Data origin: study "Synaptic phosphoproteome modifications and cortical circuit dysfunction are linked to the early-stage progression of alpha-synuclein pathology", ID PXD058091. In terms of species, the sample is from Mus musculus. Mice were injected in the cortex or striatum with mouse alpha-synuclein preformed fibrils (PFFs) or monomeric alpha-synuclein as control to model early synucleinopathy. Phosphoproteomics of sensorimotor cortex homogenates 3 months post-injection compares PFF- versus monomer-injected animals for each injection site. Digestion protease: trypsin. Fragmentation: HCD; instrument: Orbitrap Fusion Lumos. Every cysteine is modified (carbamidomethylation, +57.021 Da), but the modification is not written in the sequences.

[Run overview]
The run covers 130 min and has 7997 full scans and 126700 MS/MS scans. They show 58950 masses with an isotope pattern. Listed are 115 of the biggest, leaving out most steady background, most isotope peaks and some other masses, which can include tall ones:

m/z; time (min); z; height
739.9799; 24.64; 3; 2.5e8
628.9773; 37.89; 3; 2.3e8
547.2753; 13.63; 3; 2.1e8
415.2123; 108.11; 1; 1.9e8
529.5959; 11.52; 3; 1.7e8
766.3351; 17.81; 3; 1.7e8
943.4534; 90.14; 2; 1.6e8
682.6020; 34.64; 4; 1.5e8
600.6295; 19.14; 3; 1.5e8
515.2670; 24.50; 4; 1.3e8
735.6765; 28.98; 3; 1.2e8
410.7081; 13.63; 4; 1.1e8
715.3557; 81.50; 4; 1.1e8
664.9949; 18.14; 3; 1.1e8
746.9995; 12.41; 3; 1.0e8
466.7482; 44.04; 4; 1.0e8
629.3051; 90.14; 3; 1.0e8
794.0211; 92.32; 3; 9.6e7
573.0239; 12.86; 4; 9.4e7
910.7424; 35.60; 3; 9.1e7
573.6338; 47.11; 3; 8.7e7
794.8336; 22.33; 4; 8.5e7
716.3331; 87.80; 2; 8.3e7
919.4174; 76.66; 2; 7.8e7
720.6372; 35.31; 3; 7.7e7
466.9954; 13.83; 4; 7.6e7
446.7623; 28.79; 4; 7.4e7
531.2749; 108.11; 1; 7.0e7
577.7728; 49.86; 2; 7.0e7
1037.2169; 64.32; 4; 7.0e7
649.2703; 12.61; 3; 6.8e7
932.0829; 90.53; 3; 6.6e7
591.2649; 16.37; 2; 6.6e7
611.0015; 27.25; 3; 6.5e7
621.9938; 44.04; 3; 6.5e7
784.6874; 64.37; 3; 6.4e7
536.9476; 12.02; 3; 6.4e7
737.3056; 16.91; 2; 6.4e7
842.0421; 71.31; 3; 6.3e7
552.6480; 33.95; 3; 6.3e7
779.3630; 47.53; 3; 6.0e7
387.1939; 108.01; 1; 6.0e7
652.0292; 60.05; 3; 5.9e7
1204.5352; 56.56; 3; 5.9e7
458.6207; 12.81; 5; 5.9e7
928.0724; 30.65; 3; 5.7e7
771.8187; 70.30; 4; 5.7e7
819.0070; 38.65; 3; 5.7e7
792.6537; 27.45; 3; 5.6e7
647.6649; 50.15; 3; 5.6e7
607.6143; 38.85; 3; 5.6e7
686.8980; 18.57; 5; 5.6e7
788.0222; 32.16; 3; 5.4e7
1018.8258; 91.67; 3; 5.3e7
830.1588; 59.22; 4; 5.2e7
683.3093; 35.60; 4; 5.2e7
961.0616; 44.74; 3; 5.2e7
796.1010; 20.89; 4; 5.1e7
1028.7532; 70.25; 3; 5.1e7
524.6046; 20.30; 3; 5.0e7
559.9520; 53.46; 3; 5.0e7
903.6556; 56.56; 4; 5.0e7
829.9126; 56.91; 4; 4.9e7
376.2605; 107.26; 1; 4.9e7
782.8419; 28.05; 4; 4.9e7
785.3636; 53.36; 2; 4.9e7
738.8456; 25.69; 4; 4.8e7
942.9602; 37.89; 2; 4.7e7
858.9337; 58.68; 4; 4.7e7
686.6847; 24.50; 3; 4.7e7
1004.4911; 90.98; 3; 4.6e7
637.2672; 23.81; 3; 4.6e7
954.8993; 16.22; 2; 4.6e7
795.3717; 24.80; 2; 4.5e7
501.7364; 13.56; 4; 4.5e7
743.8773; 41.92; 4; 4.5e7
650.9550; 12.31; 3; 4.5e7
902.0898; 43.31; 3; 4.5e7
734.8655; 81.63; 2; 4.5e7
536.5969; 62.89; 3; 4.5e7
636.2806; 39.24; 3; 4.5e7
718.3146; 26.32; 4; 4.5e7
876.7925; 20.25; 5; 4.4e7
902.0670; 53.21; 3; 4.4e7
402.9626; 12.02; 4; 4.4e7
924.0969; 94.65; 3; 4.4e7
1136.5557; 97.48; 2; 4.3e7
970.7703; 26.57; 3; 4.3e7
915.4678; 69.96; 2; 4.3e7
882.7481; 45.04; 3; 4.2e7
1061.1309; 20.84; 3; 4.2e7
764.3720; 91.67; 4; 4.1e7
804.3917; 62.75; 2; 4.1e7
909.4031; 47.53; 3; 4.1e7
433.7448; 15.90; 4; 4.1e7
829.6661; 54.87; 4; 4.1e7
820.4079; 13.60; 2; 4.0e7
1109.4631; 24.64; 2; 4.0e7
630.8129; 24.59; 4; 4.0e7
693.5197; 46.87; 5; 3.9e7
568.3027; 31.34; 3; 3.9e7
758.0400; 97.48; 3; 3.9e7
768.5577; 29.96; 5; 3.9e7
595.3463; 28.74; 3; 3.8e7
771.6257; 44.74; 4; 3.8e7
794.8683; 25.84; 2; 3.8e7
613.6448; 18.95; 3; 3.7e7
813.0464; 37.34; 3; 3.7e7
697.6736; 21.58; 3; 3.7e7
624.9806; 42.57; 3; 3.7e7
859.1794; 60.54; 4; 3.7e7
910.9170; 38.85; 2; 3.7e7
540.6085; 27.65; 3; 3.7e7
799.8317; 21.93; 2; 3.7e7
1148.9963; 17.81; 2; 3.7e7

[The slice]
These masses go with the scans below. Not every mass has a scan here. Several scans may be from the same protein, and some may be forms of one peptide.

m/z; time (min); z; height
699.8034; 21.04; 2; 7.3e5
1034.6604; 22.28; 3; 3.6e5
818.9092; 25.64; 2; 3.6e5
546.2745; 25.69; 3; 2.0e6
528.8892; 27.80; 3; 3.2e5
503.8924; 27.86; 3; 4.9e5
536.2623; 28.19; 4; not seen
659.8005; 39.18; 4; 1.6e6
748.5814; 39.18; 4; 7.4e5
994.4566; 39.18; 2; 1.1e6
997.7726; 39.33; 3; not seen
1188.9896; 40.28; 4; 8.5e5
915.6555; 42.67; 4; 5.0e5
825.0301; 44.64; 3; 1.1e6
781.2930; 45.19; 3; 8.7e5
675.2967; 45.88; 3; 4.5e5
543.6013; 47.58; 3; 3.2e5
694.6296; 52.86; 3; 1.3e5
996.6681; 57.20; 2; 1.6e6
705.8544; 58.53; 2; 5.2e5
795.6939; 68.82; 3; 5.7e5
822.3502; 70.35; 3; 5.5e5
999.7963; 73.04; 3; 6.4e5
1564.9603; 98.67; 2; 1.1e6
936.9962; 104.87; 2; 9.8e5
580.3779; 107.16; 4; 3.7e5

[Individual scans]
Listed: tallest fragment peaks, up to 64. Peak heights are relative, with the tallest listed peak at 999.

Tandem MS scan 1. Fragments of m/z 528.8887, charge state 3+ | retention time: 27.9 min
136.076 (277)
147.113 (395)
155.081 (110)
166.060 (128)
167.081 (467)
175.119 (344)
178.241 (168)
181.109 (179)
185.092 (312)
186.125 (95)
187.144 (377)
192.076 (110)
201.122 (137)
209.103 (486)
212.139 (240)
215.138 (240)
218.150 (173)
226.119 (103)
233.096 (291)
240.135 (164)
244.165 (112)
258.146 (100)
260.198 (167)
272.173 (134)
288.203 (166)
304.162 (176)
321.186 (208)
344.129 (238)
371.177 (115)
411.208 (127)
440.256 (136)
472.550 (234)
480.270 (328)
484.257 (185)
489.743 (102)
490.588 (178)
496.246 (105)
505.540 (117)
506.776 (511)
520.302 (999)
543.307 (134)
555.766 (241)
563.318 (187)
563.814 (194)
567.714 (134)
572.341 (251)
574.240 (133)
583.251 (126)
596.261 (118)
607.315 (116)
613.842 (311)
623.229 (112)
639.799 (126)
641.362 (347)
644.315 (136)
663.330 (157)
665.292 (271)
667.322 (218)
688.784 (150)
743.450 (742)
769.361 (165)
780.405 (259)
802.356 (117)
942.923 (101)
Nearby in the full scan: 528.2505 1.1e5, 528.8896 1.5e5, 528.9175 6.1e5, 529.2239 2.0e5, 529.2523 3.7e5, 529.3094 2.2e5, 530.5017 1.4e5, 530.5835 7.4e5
Marked peaks: 175.119 -> y1 +R, 304.162 -> y2 +E, 596.261 -> y4 +YE, 567.714 -> y8^2, 688.784 -> y10^2 +LE, 209.103 -> b2 +AH, 226.119 -> b4^2 +LE, 665.292 -> y5-H3PO4, 802.356 -> y6-H3PO4, 583.251 -> y9-H3PO4^2, 623.229 -> y9-H2O^2, 639.799 -> y10-H3PO4^2, 667.322 -> b6-H2O, 181.109 -> a2, 136.076 -> immonium Y
Match: AHLEFSHS(ph)YEER 0.95
Source protein: Protein ZNF365 (Znf365, Q8BG89)

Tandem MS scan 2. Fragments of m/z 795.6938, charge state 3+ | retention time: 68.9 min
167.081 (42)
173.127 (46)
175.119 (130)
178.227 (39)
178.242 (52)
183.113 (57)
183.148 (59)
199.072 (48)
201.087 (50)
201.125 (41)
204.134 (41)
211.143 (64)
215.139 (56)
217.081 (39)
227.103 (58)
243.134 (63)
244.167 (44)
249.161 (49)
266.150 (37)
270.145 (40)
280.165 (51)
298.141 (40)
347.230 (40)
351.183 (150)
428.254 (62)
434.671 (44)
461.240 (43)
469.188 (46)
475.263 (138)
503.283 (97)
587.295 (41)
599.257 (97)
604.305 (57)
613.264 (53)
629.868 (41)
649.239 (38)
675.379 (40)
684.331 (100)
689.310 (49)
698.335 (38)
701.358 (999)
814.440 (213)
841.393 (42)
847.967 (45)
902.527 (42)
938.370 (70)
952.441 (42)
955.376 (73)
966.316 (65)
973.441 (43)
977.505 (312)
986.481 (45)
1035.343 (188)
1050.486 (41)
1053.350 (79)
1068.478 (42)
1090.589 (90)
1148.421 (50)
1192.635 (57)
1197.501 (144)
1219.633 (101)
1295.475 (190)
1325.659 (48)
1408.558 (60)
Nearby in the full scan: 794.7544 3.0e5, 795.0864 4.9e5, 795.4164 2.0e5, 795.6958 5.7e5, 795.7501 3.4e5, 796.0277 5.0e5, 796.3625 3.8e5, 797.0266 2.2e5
Marked peaks: 175.119 -> y1 +R, 475.263 -> y4 +AQT, 604.305 -> y5 +E, 701.358 -> y6 +P, 351.183 -> y6^2, 814.440 -> y7 +I, 977.505 -> y8 +Y, 1090.589 -> y9 +I, 1219.633 -> y10 +E, 966.316 -> b9, 1053.350 -> b10 +S, 1295.475 -> b12 +IE, 1408.558 -> b13 +I, 684.331 -> y6-NH3, 434.671 -> b9-H3PO4^2, 955.376 -> b10-H3PO4, 1035.343 -> b10-H2O, 1148.421 -> b11-H2O, 1197.501 -> b12-H3PO4, 599.257 -> b12-H3PO4^2, 173.127 -> int. SI-CO, 183.113 -> int. SI-H2O, 183.148 -> int. IP-CO, 201.087 -> int. EA, 201.125 -> int. SI, 211.143 -> int. IP, 215.139 -> int. IE-CO, 227.103 -> int. PE, 243.134 -> int. IE, 298.141 -> int. PEA
Match: HSSATES(ph)ADSIEIYIPEAQTR 0.75 / HS(ph)SATESADSIEIYIPEAQTR 0.10 / HSSAT(ph)ESADSIEIYIPEAQTR 0.05 / HSS(ph)ATESADSIEIYIPEAQTR 0.05
Source protein: Disks large-associated protein 3 (Dlgap3, Q6PFD5)

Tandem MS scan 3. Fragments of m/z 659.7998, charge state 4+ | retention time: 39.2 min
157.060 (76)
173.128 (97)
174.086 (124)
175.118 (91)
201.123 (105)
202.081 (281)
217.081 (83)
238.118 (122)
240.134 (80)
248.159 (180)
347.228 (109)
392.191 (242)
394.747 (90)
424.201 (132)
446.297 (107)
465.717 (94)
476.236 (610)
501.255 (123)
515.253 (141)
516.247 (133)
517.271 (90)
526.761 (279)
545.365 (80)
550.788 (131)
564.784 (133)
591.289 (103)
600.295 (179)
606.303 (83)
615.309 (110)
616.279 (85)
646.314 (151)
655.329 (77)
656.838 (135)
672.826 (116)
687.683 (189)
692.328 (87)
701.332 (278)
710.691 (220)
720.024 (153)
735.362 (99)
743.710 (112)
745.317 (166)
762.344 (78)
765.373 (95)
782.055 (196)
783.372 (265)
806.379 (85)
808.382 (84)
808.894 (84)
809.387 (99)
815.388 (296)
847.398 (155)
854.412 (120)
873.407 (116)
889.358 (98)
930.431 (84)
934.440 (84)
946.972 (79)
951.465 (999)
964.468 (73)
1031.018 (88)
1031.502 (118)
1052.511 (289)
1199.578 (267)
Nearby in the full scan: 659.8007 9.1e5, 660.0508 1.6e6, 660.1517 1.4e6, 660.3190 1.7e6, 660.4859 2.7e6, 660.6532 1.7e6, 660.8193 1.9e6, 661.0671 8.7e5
Marked peaks: 175.118 -> y1 +R, 517.271 -> y4 +ENV, 646.314 -> y5 +E, 783.372 -> y6 +H, 392.191 -> y6^2, 854.412 -> y7 +A, 951.465 -> y8 +P, 476.236 -> y8^2, 1052.511 -> y9 +T, 526.761 -> y9^2, 1199.578 -> y10 +F, 600.295 -> y10^2, 656.838 -> y11^2 +I, 808.382 -> y14^2 +SSE, 964.468 -> y17^2 +PTN, 202.081 -> b2 +NS, 765.373 -> y6-H2O, 934.440 -> y8-NH3, 591.289 -> y10-H2O^2, 809.387 -> b8-H3PO4, 889.358 -> b8-H2O, 174.086 -> a2, 217.081 -> int. SE
Match: NSSPRS(ph)PTNSSEIFTPAHEENVR 0.50 / NSS(ph)PRSPTNSSEIFTPAHEENVR 0.45
Source protein: Mapk-regulated corepressor-interacting protein 1 (Mcrip1, Q3UGS4)

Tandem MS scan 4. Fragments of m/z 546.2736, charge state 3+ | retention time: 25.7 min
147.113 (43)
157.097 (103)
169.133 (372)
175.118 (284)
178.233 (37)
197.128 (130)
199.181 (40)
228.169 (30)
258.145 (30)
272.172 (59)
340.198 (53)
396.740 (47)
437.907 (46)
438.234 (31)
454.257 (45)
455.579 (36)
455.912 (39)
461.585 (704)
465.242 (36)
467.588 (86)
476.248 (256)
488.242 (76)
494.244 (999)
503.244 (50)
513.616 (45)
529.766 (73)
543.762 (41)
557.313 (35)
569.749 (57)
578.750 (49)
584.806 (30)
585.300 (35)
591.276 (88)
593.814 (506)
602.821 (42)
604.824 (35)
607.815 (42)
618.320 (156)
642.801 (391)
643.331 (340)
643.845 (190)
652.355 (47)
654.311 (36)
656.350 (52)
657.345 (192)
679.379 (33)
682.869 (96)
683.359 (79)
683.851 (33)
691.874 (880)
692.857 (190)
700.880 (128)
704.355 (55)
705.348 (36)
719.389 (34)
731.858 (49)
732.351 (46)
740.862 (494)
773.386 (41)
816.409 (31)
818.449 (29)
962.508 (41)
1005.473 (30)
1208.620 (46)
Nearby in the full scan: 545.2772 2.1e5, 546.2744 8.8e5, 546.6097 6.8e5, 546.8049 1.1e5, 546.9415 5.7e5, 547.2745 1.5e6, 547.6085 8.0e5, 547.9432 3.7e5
Marked peaks: 175.118 -> y1 +R, 476.248 -> y4 +SVD, 591.276 -> y5 +D, 704.355 -> y6 +L, 578.750 -> y9^2 +ERS(ph), 642.801 -> y10^2 +K, 740.862 -> y12^2 +PV, 494.244 -> y12^3, 157.097 -> b2 +GV, 731.858 -> b13^2, 773.386 -> y7-H3PO4, 465.242 -> y8-H3PO4^2, 529.766 -> y9-H3PO4^2, 569.749 -> y9-H2O^2, 593.814 -> y10-H3PO4^2, 691.874 -> y12-H3PO4^2, 732.351 -> y12-NH3^2, 682.869 -> b13-H3PO4^2, 513.616 -> p-H3PO4^3, 169.133 -> int. VP-CO, 197.128 -> int. VP, 228.169 -> int. VK, 258.145 -> int. KE
Match: GVPVKERS(ph)LDSVDR 0.99
Source protein: Disks large-associated protein 3 (Dlgap3, Q6PFD5)

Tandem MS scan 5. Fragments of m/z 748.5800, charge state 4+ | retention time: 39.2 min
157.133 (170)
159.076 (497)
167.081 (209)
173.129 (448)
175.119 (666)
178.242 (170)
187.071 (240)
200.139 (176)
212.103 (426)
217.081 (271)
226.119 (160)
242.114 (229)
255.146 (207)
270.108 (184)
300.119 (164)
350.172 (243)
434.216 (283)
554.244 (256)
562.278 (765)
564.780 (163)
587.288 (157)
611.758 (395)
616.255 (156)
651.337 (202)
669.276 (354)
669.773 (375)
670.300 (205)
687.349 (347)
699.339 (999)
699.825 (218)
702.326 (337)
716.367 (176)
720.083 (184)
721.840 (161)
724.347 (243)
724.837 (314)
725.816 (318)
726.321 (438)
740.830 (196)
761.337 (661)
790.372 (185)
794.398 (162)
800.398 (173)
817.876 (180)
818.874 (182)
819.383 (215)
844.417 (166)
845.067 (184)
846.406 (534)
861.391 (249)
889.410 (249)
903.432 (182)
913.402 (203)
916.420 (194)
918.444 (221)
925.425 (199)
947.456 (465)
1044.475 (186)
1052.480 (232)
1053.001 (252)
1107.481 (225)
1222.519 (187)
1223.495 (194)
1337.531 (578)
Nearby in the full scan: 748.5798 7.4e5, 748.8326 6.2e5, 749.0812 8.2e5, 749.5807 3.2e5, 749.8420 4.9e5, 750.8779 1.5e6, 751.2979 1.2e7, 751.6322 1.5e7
Marked peaks: 175.119 -> y1 +R, 434.216 -> y3 +CV, 562.278 -> y4 +Q, 699.339 -> y5 +H, 350.172 -> y5^2, 846.406 -> y6 +F, 947.456 -> y7 +T, 1107.481 -> y8 +C, 554.244 -> y8^2, 1222.519 -> y9 +D, 611.758 -> y9^2, 1337.531 -> y10 +D, 669.276 -> y10^2, 725.816 -> y11^2 +I, 761.337 -> y12^2 +A, 817.876 -> y13^2 +I, 861.391 -> y14^2 +S, 925.425 -> y15^2 +Q, 159.076 -> b2 +GT, 790.372 -> b8, 916.420 -> y15-H2O^2, 1052.480 -> y18-H3PO4^2, 212.103 -> b3-H2O, 818.874 -> b16-H2O^2, 819.383 -> b16-NH3^2, 187.071 -> int. AD, 669.773 -> y10^2 M+1, 726.321 -> y11^2 M+1
Match: GTADETSKS(ph)GKQSIAIDDCTFHQCVR 0.55 / GTADETS(ph)KSGKQSIAIDDCTFHQCVR 0.25 / GTADET(ph)SKSGKQSIAIDDCTFHQCVR 0.15
Source protein: AP-2 complex subunit mu (Ap2m1, P84091)

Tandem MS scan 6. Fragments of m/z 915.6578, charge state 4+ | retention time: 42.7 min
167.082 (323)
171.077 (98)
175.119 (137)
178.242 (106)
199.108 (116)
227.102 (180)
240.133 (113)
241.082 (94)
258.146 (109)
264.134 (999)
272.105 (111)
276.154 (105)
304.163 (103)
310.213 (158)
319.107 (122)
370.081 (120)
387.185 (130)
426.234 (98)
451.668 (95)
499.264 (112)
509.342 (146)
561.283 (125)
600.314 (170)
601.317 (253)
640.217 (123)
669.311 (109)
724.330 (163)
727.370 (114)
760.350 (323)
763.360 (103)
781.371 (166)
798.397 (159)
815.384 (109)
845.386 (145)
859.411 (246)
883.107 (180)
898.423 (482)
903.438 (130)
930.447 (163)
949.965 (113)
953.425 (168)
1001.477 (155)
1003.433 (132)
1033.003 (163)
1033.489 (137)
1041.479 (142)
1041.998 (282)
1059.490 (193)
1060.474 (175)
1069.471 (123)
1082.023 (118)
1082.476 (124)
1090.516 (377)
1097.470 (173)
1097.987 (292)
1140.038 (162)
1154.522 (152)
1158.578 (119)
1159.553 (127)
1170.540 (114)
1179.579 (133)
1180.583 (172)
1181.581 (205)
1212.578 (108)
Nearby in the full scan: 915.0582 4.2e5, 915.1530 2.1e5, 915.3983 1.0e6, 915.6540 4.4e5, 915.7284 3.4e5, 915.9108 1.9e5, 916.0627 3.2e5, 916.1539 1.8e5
Marked peaks: 499.264 -> y5, 600.314 -> y6 +T, 760.350 -> y7 +C, 859.411 -> y8 +V, 930.447 -> y9 +A, 1059.490 -> y10 +E, 1158.578 -> y11 +V, 509.342 -> b5, 1041.479 -> y10-H2O, 1212.578 -> y12-NH3, 845.386 -> b8-NH3, 426.234 -> b9-H3PO4^2, 601.317 -> y6 M+1
Match: KAPLVAS(ph)DSSSSGGSDSEDDEKAAGAVEAVCTGHTGK at M+2 0.35 / KAPLVASDS(ph)SSSGGSDSEDDEKAAGAVEAVCTGHTGK at M+2 0.30 / KAPLVASDSS(ph)SSGGSDSEDDEKAAGAVEAVCTGHTGK at M+2 0.05 / KAPLVASDSSS(ph)SGGSDSEDDEKAAGAVEAVCTGHTGK at M+2 0.05
Source protein: Serine/threonine-protein phosphatase 6 regulatory subunit 2 (Ppp6r2, Q8R3Q2), if the peptide is right

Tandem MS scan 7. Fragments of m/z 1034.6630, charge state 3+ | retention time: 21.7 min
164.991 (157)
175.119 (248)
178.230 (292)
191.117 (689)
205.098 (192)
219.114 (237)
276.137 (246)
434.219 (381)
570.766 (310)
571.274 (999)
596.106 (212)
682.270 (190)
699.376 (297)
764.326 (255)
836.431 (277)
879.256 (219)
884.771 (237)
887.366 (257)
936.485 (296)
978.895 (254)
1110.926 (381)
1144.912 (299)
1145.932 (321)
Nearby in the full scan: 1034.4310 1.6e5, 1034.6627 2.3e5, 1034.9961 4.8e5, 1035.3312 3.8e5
Marked peaks: 175.119 -> y1 +R, 434.219 -> y3 +CV, 571.274 -> y4 +H, 699.376 -> y5 +K, 836.431 -> y6 +H, 570.766 -> y9^2 +GCS, 764.326 -> y12^2 +EEE, 219.114 -> b2 +AF, 276.137 -> b3 +G, 191.117 -> a2, 205.098 -> int. FG
Match: AFGES(ph)S(ph)T(ph)ES(ph)DEDEEEGCSHKHCVR 0.75
Source protein: E3 ubiquitin-protein ligase PPP1R11 (Ppp1r11, A5A4Y9), if the peptide is right

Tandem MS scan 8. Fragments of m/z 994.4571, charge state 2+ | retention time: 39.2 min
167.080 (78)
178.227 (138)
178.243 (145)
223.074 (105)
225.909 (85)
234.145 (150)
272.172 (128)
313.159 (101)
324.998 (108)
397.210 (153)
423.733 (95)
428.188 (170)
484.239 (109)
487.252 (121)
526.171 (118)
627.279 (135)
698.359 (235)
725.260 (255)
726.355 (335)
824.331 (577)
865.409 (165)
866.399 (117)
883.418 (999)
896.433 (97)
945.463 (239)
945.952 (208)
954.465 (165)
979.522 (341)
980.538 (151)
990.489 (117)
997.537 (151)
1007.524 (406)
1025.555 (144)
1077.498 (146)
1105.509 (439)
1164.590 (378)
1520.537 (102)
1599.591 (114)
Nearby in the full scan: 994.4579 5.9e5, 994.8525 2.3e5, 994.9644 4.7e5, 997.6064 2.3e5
Marked peaks: 234.145 -> y2 +SK, 397.210 -> y3 +Y, 484.239 -> y4 +S, 883.418 -> y8, 1164.590 -> y11 +PAI, 526.171 -> b4, 725.260 -> b6 +QA, 824.331 -> b7 +V, 1105.509 -> b10 +PAI, 865.409 -> y8-H2O, 866.399 -> y8-NH3, 313.159 -> b3-H3PO4, 428.188 -> b4-H3PO4, 627.279 -> b6-H3PO4, 726.355 -> b7-H3PO4, 1007.524 -> b10-H3PO4, 945.463 -> p-H3PO4^2
Match: RS(ph)SDQAVPAIPTSNSYSK 0.45 / RSS(ph)DQAVPAIPTSNSYSK 0.45
Source protein: Serine/threonine-protein kinase MARK2 (Mark2, Q05512)

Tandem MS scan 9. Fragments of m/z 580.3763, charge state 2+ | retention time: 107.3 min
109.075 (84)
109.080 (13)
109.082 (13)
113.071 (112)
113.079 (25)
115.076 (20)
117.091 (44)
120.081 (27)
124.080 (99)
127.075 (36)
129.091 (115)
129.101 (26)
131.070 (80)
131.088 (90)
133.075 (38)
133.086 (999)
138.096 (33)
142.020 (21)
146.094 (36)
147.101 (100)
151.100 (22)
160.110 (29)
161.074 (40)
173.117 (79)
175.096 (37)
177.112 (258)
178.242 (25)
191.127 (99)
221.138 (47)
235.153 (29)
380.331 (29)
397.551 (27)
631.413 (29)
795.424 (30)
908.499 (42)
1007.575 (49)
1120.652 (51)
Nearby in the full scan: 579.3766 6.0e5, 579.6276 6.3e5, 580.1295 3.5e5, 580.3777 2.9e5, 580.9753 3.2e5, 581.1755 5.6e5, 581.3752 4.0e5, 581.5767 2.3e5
Marked peaks: 120.081 -> immonium F
Match: KITSKIPFLL 0.60
Source protein: Olfactory receptor (Or7g30, Q8VFF6), if the peptide is right

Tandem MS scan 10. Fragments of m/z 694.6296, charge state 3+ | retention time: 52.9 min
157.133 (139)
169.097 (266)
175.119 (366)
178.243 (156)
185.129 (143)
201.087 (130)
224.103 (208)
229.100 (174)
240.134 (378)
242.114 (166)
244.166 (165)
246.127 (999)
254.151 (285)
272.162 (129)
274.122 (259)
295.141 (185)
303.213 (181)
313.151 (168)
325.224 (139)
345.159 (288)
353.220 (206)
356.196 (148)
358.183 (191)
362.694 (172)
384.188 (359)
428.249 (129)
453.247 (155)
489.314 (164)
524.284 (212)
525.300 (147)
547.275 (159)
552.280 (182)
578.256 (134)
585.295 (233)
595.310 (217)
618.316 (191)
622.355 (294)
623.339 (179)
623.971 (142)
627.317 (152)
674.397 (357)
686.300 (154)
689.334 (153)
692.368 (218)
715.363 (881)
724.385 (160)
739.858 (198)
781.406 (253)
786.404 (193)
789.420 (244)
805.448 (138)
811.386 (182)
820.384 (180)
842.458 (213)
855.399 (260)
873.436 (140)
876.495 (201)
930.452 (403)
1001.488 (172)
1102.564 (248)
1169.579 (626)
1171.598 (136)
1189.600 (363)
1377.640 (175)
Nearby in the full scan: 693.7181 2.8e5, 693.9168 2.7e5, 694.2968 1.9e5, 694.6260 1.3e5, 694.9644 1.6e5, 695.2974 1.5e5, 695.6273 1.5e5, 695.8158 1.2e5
Marked peaks: 175.119 -> y1 +R, 303.213 -> y2 +K, 489.314 -> y4 +SV, 674.397 -> y6 +GQ, 789.420 -> y7 +D, 274.122 -> b2 +CL, 345.159 -> b3 +A, 1102.564 -> y10-H3PO4, 1189.600 -> y11-H3PO4, 689.334 -> y13-H3PO4^2, 739.858 -> y14-H3PO4^2, 855.399 -> y16-H3PO4^2, 246.127 -> a2
Match: CLACTGMSMS(ph)LDGQSVKR at M+1 0.95
Source protein: Disks large-associated protein 3 (Dlgap3, Q6PFD5)

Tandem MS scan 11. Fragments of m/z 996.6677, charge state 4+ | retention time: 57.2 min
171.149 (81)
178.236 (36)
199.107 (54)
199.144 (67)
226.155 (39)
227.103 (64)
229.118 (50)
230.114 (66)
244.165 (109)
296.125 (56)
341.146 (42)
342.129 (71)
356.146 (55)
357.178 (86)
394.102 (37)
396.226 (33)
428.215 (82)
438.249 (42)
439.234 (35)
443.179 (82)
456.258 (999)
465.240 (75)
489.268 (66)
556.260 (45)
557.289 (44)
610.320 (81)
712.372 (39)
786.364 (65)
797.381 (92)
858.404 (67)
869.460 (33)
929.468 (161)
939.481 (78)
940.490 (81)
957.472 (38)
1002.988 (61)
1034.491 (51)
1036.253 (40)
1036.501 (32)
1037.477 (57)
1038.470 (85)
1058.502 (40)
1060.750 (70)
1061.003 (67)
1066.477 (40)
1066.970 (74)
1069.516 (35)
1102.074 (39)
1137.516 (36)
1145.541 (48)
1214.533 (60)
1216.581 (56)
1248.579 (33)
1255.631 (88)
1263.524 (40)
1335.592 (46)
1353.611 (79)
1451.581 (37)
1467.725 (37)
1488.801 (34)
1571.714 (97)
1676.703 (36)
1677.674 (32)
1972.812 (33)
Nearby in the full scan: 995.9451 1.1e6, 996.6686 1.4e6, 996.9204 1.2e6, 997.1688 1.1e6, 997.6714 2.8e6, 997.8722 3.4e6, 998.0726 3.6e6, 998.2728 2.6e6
Marked peaks: 456.258 -> y4, 797.381 -> y7 +PED, 199.144 -> b2 +VV, 557.289 -> b5 +ETQ, 858.404 -> b7 +WD, 957.472 -> b8 +V, 438.249 -> y4-H2O, 439.234 -> y4-NH3, 1034.491 -> y10-H3PO4, 1066.477 -> y19-H3PO4^2, 1263.524 -> y22-NH3^2, 171.149 -> a2, 230.114 -> int. SAA, 342.129 -> int. PED, 356.146 -> int. PEE, 394.102 -> int. S(ph)PE, 443.179 -> int. ESPE, 1066.970 -> y19-H3PO4^2 M+1
Match: VVETQWDVSSAAS(ph)PESPEECARPEEPAS(ph)PEDPPSR at M+1 0.25 / VVETQWDVSSAASPES(ph)PEECARPEEPAS(ph)PEDPPSR at M+1 0.20 / VVETQWDVSS(ph)AASPESPEECARPEEPAS(ph)PEDPPSR at M+1 0.05 / VVETQWDVS(ph)SAASPESPEECARPEEPAS(ph)PEDPPSR at M+1 0.05
Source protein: Kelch repeat and BTB domain-containing protein 11 (Kbtbd11, Q8BNW9), if the peptide is right

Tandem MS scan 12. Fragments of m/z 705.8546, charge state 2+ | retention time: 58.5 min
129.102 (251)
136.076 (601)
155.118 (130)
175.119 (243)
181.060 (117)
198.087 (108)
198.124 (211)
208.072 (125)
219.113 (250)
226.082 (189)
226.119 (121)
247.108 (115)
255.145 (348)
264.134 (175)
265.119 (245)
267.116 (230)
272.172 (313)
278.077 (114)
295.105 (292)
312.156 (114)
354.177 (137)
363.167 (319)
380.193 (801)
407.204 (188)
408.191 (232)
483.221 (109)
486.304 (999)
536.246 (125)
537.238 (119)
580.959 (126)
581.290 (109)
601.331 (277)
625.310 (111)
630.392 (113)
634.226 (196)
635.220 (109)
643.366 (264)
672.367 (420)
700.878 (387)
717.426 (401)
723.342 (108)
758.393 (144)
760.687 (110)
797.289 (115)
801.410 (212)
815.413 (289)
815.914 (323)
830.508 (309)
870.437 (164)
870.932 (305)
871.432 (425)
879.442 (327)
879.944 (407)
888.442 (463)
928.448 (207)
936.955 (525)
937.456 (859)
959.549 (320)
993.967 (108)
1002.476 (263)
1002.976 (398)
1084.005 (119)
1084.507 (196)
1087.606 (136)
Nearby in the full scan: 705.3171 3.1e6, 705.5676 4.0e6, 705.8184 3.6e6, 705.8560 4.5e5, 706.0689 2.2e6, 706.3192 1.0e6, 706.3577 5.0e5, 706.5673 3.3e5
Marked peaks: 175.119 -> y1 +R, 630.392 -> y5, 717.426 -> y6 +S, 830.508 -> y7 +L, 959.549 -> y8 +E, 1087.606 -> y9 +Q, 226.119 -> b3-H3PO4, 354.177 -> b4-H3PO4, 483.221 -> b5-H3PO4
Match: GS(ph)VQELSTIQIR 0.90
Source protein: A-type voltage-gated potassium channel KCND2 (Kcnd2, Q9Z0V2)

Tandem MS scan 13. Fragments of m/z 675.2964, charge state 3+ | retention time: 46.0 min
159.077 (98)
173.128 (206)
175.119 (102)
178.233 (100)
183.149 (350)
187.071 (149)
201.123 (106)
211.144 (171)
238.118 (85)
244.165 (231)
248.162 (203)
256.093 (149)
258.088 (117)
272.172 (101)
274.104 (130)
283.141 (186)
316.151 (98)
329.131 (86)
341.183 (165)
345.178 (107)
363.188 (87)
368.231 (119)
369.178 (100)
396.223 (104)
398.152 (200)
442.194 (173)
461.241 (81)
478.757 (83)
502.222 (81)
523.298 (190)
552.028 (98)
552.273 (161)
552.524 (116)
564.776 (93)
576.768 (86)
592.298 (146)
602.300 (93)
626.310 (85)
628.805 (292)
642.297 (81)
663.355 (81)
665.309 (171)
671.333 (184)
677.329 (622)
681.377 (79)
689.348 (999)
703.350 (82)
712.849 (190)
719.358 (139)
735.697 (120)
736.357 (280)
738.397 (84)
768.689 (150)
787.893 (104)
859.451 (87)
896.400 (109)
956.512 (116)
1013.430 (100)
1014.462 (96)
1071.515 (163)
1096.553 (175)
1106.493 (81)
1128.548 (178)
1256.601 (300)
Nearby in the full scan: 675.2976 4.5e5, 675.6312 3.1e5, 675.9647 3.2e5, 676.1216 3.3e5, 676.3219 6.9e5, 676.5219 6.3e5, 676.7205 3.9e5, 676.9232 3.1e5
Marked peaks: 248.162 -> y2 +TK, 363.188 -> y3 +D, 592.298 -> y5 +TQ, 689.348 -> y6 +P, 345.178 -> y6^2, 859.451 -> y8 +GL, 956.512 -> y9 +P, 478.757 -> y9^2, 187.071 -> b2 +AD, 274.104 -> b3 +S, 502.222 -> b5 +LD, 671.333 -> y6-H2O, 1106.493 -> y10-NH3, 1096.553 -> y11-H3PO4, 1256.601 -> y12-H3PO4, 628.805 -> y12-H3PO4^2, 677.329 -> y13-H3PO4^2, 712.849 -> y14-H3PO4^2, 256.093 -> b3-H2O, 369.178 -> b4-H2O, 159.077 -> a2, 173.128 -> int. SL-CO, 183.149 -> int. LP-CO, 201.123 -> int. SL, 211.144 -> int. LP, 316.151 -> int. DSL, 329.131 -> int. APC, 442.194 -> int. PTQD
Match: ADSLDAPCAS(ph)PGLPTQDTK 0.99
Source protein: Protein ZNF365 (Znf365, Q8BG89)

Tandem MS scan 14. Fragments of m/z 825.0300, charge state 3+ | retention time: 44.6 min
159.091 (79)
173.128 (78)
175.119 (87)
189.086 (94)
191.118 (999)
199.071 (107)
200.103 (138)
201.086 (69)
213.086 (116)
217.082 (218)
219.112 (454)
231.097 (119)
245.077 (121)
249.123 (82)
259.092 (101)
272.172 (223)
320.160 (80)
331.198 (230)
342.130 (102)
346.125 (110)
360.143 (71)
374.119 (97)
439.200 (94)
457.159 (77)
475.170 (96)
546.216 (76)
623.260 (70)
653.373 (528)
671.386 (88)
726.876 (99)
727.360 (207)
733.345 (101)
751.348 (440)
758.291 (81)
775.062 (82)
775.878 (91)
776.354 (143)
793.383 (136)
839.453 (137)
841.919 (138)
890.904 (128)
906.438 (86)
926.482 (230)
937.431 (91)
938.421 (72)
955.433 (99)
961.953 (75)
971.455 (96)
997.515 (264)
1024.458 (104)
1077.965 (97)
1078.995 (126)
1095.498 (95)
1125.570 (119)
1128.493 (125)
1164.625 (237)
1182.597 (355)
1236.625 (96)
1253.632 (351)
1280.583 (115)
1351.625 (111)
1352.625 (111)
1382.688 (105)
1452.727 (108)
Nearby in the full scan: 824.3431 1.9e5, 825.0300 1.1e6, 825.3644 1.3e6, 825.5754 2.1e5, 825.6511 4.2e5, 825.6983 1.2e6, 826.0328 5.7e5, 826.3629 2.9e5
Marked peaks: 331.198 -> y3 +PSK, 751.348 -> y6 +PRS(ph), 937.431 -> y7 +W, 1024.458 -> y8 +S, 1095.498 -> y9 +A, 1280.583 -> y11 +GQ, 1351.625 -> y12 +A, 890.904 -> y16^2, 955.433 -> y17^2 +E, 219.112 -> b2 +AF, 320.160 -> b3 +T, 653.373 -> y6-H3PO4, 733.345 -> y6-H2O, 839.453 -> y7-H3PO4, 926.482 -> y8-H3PO4, 997.515 -> y9-H3PO4, 1125.570 -> y10-H3PO4, 1182.597 -> y11-H3PO4, 1253.632 -> y12-H3PO4, 1452.727 -> y14-H3PO4, 726.876 -> y14-H3PO4^2, 841.919 -> y16-H3PO4^2, 906.438 -> y17-H3PO4^2, 1078.995 -> y20-H3PO4^2, 546.216 -> b5-H2O, 191.118 -> a2, 189.086 -> int. TD-CO, 199.071 -> int. TD-H2O, 200.103 -> int. AQ, 201.086 -> int. EA, 213.086 -> int. ET-H2O, 217.082 -> int. TD, 231.097 -> int. ET, 245.077 -> int. DE, 249.123 -> int. FT, 259.092 -> int. EE, 342.130 -> int. EET-H2O, 346.125 -> int. TDE, 360.143 -> int. EET, 374.119 -> int. DEE, 475.170 -> int. TDEE, 159.091 -> immonium W, 1352.625 -> y12 M+1
Match: AFTDEETEAQAGQASWPRS(ph)PSK 0.95
Source protein: Dystrophia myotonica WD repeat-containing protein (Dmwd, Q08274)

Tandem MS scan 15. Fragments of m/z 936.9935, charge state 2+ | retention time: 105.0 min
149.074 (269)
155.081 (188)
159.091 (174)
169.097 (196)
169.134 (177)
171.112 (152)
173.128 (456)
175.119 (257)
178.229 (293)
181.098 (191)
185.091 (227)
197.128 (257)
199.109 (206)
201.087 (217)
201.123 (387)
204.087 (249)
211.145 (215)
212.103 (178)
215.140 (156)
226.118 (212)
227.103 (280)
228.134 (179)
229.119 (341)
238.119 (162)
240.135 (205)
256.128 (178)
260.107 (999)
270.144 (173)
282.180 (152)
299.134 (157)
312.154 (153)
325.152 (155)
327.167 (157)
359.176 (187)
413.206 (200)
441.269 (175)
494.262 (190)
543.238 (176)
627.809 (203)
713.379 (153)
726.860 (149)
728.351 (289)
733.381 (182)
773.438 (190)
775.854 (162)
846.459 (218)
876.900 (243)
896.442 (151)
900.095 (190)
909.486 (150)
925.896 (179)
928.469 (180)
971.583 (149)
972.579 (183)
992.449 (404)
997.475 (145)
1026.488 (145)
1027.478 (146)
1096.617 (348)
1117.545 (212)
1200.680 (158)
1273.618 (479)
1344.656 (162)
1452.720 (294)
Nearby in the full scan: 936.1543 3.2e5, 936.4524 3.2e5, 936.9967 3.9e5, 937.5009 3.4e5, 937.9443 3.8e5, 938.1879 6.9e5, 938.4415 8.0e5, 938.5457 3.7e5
Marked peaks: none
Match: not identified

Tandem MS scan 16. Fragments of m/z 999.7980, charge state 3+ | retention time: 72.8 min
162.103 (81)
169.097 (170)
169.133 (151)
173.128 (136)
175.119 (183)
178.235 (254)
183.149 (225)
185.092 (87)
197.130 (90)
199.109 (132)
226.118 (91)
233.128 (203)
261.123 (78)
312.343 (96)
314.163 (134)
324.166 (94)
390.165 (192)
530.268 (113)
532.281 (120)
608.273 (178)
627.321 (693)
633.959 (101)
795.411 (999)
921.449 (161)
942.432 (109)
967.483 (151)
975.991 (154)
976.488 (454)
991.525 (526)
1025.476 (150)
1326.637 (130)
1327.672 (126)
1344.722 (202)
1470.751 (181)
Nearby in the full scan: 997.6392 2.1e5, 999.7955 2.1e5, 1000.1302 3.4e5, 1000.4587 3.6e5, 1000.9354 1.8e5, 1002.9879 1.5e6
Marked peaks: 175.119 -> y1 +R, 530.268 -> y6, 627.321 -> y7 +P, 314.163 -> y7^2, 795.411 -> y9 +PA, 991.525 -> y11 +PV, 975.991 -> y22-H3PO4^2, 169.097 -> int. PA, 169.133 -> int. PV-CO, 197.130 -> int. PV, 199.109 -> int. PT, 226.118 -> int. APG, 233.128 -> int. YP-CO, 261.123 -> int. YP, 390.165 -> int. PYE
Match: EGYPLPYEPPATDGS(ph)PGPTPVPAPGPGSGR 0.35 / EGYPLPYEPPATDGSPGPT(ph)PVPAPGPGSGR 0.20
Source protein: Disks large-associated protein 3 (Dlgap3, Q6PFD5), if the peptide is right

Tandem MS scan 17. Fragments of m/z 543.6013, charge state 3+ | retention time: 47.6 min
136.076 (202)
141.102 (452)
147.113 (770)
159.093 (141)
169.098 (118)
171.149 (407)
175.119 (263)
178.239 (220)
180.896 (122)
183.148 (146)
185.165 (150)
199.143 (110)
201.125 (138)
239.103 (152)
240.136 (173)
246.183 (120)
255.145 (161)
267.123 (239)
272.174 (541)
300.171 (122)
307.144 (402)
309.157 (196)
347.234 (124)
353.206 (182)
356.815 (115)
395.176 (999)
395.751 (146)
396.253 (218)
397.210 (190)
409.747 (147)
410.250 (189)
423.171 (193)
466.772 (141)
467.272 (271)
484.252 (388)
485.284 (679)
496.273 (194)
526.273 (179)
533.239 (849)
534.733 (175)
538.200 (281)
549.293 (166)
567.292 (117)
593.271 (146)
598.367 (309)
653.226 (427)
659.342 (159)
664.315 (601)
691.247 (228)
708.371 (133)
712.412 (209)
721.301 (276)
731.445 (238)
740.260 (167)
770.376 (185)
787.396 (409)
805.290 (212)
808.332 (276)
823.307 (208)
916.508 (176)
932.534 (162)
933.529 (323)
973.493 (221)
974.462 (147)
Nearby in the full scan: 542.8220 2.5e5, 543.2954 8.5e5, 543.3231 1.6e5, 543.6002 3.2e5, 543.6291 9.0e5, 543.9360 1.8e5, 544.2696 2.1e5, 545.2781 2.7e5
Marked peaks: 147.113 -> y1 +K, 307.144 -> y2 +C, 533.239 -> y4 +PE, 267.123 -> y4^2, 721.301 -> y6 +GM, 808.332 -> y7 +S, 199.143 -> b2 +VV, 708.371 -> b6, 171.149 -> a2, 136.076 -> immonium Y
Match: VVMKSYLSGMPECK 0.99
Source protein: AP-2 complex subunit mu (Ap2m1, P84091)

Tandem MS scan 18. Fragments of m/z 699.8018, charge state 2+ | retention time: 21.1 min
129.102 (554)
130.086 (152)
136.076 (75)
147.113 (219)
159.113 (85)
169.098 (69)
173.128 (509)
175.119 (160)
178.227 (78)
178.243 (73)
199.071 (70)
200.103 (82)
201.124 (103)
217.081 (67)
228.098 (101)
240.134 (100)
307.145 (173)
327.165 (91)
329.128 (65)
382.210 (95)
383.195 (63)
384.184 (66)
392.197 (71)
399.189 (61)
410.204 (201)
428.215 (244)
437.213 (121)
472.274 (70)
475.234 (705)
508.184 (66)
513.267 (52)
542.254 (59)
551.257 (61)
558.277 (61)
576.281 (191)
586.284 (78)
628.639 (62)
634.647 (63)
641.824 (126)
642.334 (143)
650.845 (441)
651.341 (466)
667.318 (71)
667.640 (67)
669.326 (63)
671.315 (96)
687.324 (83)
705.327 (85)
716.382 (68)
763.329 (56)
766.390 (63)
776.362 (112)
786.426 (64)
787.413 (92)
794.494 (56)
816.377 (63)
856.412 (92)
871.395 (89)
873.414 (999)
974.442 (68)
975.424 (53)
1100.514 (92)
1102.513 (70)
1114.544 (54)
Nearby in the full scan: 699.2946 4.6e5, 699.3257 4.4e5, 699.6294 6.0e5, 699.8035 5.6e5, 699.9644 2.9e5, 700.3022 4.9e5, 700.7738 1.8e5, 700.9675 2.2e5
Marked peaks: 147.113 -> y1 +K, 307.145 -> y2 +C, 475.234 -> y4 +PA, 576.281 -> y5 +T, 705.327 -> y6 +E, 776.362 -> y7 +A, 873.414 -> y8 +P, 437.213 -> y8^2, 201.124 -> b2 +SI, 129.102 -> y1-H2O, 130.086 -> y1-NH3, 558.277 -> y5-H2O, 687.324 -> y6-H2O, 1100.514 -> y11-H3PO4, 327.165 -> b4-H3PO4, 428.215 -> b5-H3PO4, 508.184 -> b5-H2O, 173.128 -> a2, 169.098 -> int. PA, 329.128 -> int. PAC, 399.189 -> int. TPAE
Match: SIS(ph)GTPAETPACK 0.75 / SISGT(ph)PAETPACK 0.20
Source protein: HECT domain E3 ubiquitin protein ligase 4 (Hectd4, E9Q2E4)

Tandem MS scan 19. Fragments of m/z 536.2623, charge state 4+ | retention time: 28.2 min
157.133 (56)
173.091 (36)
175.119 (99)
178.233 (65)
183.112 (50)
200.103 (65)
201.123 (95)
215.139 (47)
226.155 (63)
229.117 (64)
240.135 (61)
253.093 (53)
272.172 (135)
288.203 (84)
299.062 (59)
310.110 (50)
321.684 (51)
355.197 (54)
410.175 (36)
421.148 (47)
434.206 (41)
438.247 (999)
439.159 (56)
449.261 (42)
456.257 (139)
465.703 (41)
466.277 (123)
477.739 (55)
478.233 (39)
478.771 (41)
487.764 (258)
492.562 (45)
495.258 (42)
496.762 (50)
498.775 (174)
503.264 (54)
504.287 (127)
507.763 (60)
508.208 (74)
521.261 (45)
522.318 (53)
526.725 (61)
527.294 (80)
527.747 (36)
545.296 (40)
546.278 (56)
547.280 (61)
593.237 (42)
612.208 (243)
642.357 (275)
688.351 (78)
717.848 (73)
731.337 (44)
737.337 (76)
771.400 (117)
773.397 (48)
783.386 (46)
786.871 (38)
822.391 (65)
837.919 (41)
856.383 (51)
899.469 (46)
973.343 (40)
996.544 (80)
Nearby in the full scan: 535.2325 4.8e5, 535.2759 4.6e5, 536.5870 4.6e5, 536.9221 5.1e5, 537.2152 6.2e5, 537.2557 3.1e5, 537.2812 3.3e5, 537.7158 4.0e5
Marked peaks: 175.119 -> y1 +R, 272.172 -> y2 +P, 466.277 -> y4 +PP, 737.337 -> y13^2, 786.871 -> y14^2 +V, 822.391 -> y15^2 +A, 200.103 -> b3 +AAG, 688.351 -> y13-H3PO4^2, 773.397 -> y15-H3PO4^2, 837.919 -> y16-H3PO4^2
Match: AAGAVEAVCTGHTGKVS(ph)PPPR 0.80 / AAGAVEAVCT(ph)GHTGKVSPPPR 0.05
Source protein: Serine/threonine-protein phosphatase 6 regulatory subunit 2 (Ppp6r2, Q8R3Q2)

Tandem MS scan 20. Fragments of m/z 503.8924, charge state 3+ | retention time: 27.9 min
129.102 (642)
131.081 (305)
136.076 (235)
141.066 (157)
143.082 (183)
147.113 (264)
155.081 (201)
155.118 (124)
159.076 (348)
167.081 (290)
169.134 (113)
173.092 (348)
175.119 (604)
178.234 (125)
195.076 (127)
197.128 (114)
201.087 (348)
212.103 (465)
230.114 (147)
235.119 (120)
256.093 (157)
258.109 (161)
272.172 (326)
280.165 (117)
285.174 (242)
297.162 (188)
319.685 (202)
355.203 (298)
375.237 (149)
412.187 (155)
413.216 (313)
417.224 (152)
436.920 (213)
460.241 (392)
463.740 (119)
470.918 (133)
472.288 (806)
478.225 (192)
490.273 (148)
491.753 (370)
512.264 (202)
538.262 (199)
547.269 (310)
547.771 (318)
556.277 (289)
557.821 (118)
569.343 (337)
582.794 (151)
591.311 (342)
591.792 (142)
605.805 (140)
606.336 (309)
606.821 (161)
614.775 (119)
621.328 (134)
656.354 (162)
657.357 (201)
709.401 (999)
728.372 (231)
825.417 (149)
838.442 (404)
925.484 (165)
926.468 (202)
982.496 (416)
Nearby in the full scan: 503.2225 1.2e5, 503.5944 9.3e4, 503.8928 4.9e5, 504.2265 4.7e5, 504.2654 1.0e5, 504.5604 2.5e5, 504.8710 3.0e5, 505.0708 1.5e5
Marked peaks: 175.119 -> y1 +R, 375.237 -> y3 +SL, 472.288 -> y4 +P, 569.343 -> y5 +P, 285.174 -> y5^2, 159.076 -> b2 +AS, 230.114 -> b3 +A, 319.685 -> y6-H3PO4^2, 709.401 -> y7-H3PO4, 355.203 -> y7-H3PO4^2, 838.442 -> y8-H3PO4, 982.496 -> y10-H3PO4, 491.753 -> y10-H3PO4^2, 556.277 -> y11-H3PO4^2, 591.792 -> y12-H3PO4^2, 141.066 -> b2-H2O, 212.103 -> b3-H2O, 412.187 -> b5-H2O, 131.081 -> a2, 143.082 -> int. AA, 173.092 -> int. AE-CO, 201.087 -> int. AE, 258.109 -> int. AEG
Match: ASAAEGSEAS(ph)PPSLR 0.99
Source protein: Kelch repeat and BTB domain-containing protein 11 (Kbtbd11, Q8BNW9)

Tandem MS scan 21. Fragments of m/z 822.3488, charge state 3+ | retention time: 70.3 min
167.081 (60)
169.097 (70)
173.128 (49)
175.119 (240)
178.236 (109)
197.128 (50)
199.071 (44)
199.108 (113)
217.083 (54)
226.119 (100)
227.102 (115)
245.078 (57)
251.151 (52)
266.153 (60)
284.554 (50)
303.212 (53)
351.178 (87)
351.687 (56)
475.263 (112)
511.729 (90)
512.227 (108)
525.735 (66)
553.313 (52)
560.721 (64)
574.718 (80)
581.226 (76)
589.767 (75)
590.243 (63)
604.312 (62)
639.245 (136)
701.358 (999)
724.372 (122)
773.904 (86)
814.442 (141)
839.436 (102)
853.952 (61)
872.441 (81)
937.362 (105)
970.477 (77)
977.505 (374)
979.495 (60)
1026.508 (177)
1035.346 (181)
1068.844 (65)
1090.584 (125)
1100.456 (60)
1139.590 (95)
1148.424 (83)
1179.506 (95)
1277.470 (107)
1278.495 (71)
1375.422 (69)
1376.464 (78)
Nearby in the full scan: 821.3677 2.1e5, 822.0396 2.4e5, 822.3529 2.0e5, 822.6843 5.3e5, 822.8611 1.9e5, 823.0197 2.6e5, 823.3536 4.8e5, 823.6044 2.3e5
Marked peaks: 175.119 -> y1 +R, 475.263 -> y4 +AQT, 701.358 -> y6 +PE, 351.178 -> y6^2, 814.442 -> y7 +I, 977.505 -> y8 +Y, 1090.584 -> y9 +I, 1035.346 -> b10-H3PO4, 1148.424 -> b11-H3PO4, 574.718 -> b11-H3PO4^2, 1277.470 -> b12-H3PO4, 199.071 -> int. ES-H2O, 199.108 -> int. PE-CO, 217.083 -> int. ES, 227.102 -> int. PE
Match: HS(ph)SATESADS(ph)IEIYIPEAQTR 0.15 / HS(ph)SATES(ph)ADSIEIYIPEAQTR 0.15 / HS(ph)S(ph)ATESADSIEIYIPEAQTR 0.10 / HSSATES(ph)ADS(ph)IEIYIPEAQTR 0.10
Source protein: Disks large-associated protein 3 (Dlgap3, Q6PFD5), if the peptide is right

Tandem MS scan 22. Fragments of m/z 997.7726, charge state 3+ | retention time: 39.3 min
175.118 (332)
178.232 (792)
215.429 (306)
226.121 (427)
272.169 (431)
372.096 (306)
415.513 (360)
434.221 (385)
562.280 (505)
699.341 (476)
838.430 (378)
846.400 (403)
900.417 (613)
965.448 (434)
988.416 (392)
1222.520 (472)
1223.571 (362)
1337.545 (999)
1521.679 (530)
Marked peaks: 175.118 -> y1 +R, 434.221 -> y3 +CV, 562.280 -> y4 +Q, 699.341 -> y5 +H, 846.400 -> y6 +F, 1222.520 -> y9 +DCT, 1337.545 -> y10 +D, 1521.679 -> y12 +AI
Match: GTADETSKS(ph)GKQSIAIDDCTFHQCVR 0.25 / GTADETS(ph)KSGKQSIAIDDCTFHQCVR 0.25 / GTADET(ph)SKSGKQSIAIDDCTFHQCVR 0.15 / GT(ph)ADETSKSGKQSIAIDDCTFHQCVR 0.10
Source protein: AP-2 complex subunit mu (Ap2m1, P84091), if the peptide is right

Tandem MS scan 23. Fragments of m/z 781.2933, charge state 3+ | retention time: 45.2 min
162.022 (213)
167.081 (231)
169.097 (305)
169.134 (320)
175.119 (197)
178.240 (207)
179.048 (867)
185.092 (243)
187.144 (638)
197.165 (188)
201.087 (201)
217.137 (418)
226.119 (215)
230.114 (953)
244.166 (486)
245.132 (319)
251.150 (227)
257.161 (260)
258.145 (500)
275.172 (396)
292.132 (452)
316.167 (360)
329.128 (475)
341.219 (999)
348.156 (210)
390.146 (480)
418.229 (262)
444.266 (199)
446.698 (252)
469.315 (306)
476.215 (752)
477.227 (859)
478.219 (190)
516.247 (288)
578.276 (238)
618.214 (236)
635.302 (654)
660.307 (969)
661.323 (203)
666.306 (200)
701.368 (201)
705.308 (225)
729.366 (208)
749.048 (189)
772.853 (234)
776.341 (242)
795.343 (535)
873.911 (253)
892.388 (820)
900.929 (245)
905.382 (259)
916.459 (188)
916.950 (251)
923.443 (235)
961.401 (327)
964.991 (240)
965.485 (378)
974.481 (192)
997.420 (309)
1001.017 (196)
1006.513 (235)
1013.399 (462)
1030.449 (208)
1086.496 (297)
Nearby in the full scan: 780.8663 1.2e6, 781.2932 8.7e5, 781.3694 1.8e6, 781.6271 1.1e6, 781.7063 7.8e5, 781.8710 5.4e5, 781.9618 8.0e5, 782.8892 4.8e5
Marked peaks: 275.172 -> y2 +QK, 477.227 -> y4 +SD, 578.276 -> y5 +T, 635.302 -> y6 +G, 795.343 -> y7 +C, 892.388 -> y8 +P, 446.698 -> y8^2, 230.114 -> b2 +TQ, 390.146 -> b3 +C, 705.308 -> b6 +PAF, 776.341 -> b7 +A, 905.382 -> b8 +E, 257.161 -> y2-H2O, 258.145 -> y2-NH3, 961.401 -> y9-H3PO4, 316.167 -> int. PAF, 329.128 -> int. CPA, 348.156 -> int. FAE, 516.247 -> int. PAFAE
Match: TQCPAFAEMSCS(ph)PCGTSDQK 0.80 / TQCPAFAEMS(ph)CSPCGTSDQK 0.15
Source protein: HECT domain E3 ubiquitin protein ligase 4 (Hectd4, E9Q2E4)

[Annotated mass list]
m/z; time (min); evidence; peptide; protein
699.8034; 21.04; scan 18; SIS(ph)GTPAETPACK (site uncertain); Hectd4
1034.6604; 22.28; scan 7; AFGES(ph)S(ph)T(ph)ES(ph)DEDEEEGCSHKHCVR (uncertain); Ppp1r11, if the peptide is right
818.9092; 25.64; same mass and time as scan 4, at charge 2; GVPVKERS(ph)LDSVDR; Dlgap3
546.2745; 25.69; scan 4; GVPVKERS(ph)LDSVDR; Dlgap3
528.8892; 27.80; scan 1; AHLEFSHS(ph)YEER; Znf365
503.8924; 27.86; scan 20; ASAAEGSEAS(ph)PPSLR; Kbtbd11
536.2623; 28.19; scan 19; AAGAVEAVCTGHTGKVS(ph)PPPR (site uncertain); Ppp6r2
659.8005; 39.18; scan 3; NSSPRS(ph)PTNSSEIFTPAHEENVR (site uncertain); Mcrip1
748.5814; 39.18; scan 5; GTADETSKS(ph)GKQSIAIDDCTFHQCVR (site uncertain); Ap2m1
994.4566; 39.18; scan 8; RS(ph)SDQAVPAIPTSNSYSK (site uncertain); Mark2
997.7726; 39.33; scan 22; GTADETSKS(ph)GKQSIAIDDCTFHQCVR (only a guess); Ap2m1, if the peptide is right
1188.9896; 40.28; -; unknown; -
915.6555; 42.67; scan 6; KAPLVAS(ph)DSSSSGGSDSEDDEKAAGAVEAVCTGHTGK at M+2 (only a guess); Ppp6r2, if the peptide is right
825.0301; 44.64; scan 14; AFTDEETEAQAGQASWPRS(ph)PSK; Dmwd
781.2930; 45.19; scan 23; TQCPAFAEMSCS(ph)PCGTSDQK (site uncertain); Hectd4
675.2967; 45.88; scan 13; ADSLDAPCAS(ph)PGLPTQDTK; Znf365
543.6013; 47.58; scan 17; VVMKSYLSGMPECK; Ap2m1
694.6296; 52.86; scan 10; CLACTGMSMS(ph)LDGQSVKR at M+1; Dlgap3
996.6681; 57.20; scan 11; VVETQWDVSSAAS(ph)PESPEECARPEEPAS(ph)PEDPPSR at M+1 (only a guess); Kbtbd11, if the peptide is right
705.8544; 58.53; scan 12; GS(ph)VQELSTIQIR; Kcnd2
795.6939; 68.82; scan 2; HSSATES(ph)ADSIEIYIPEAQTR (site uncertain); Dlgap3
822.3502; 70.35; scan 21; HS(ph)SATESADS(ph)IEIYIPEAQTR (only a guess); Dlgap3, if the peptide is right
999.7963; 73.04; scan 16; EGYPLPYEPPATDGS(ph)PGPTPVPAPGPGSGR (only a guess); Dlgap3, if the peptide is right
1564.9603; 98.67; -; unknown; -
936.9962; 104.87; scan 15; unknown; -
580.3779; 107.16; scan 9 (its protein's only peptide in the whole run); KITSKIPFLL (uncertain); Or7g30, if the peptide is right (rests on one peptide)

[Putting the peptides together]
- Scans 1 and 13: 2 peptides of Protein ZNF365 (Znf365, Q8BG89). These scans cover residues 45-56 and 137-155 of its 408 residues.
- Scans 2, 4 and 10: 3 peptides of Disks large-associated protein 3 (Dlgap3, Q6PFD5). These scans cover residues 310-327, 923-936 and 956-976 of its 977 residues. Scans 16 and 21 may belong here too.
- Scans 5 and 17: 2 peptides of AP-2 complex subunit mu (Ap2m1, P84091). These scans cover residues 200-213 and 228-253 of its 435 residues. Scan 22 may belong here too.
- Scans 18 and 23: 2 peptides of HECT domain E3 ubiquitin protein ligase 4 (Hectd4, E9Q2E4). These scans cover residues 1017-1036 and 1496-1508 of its 4418 residues.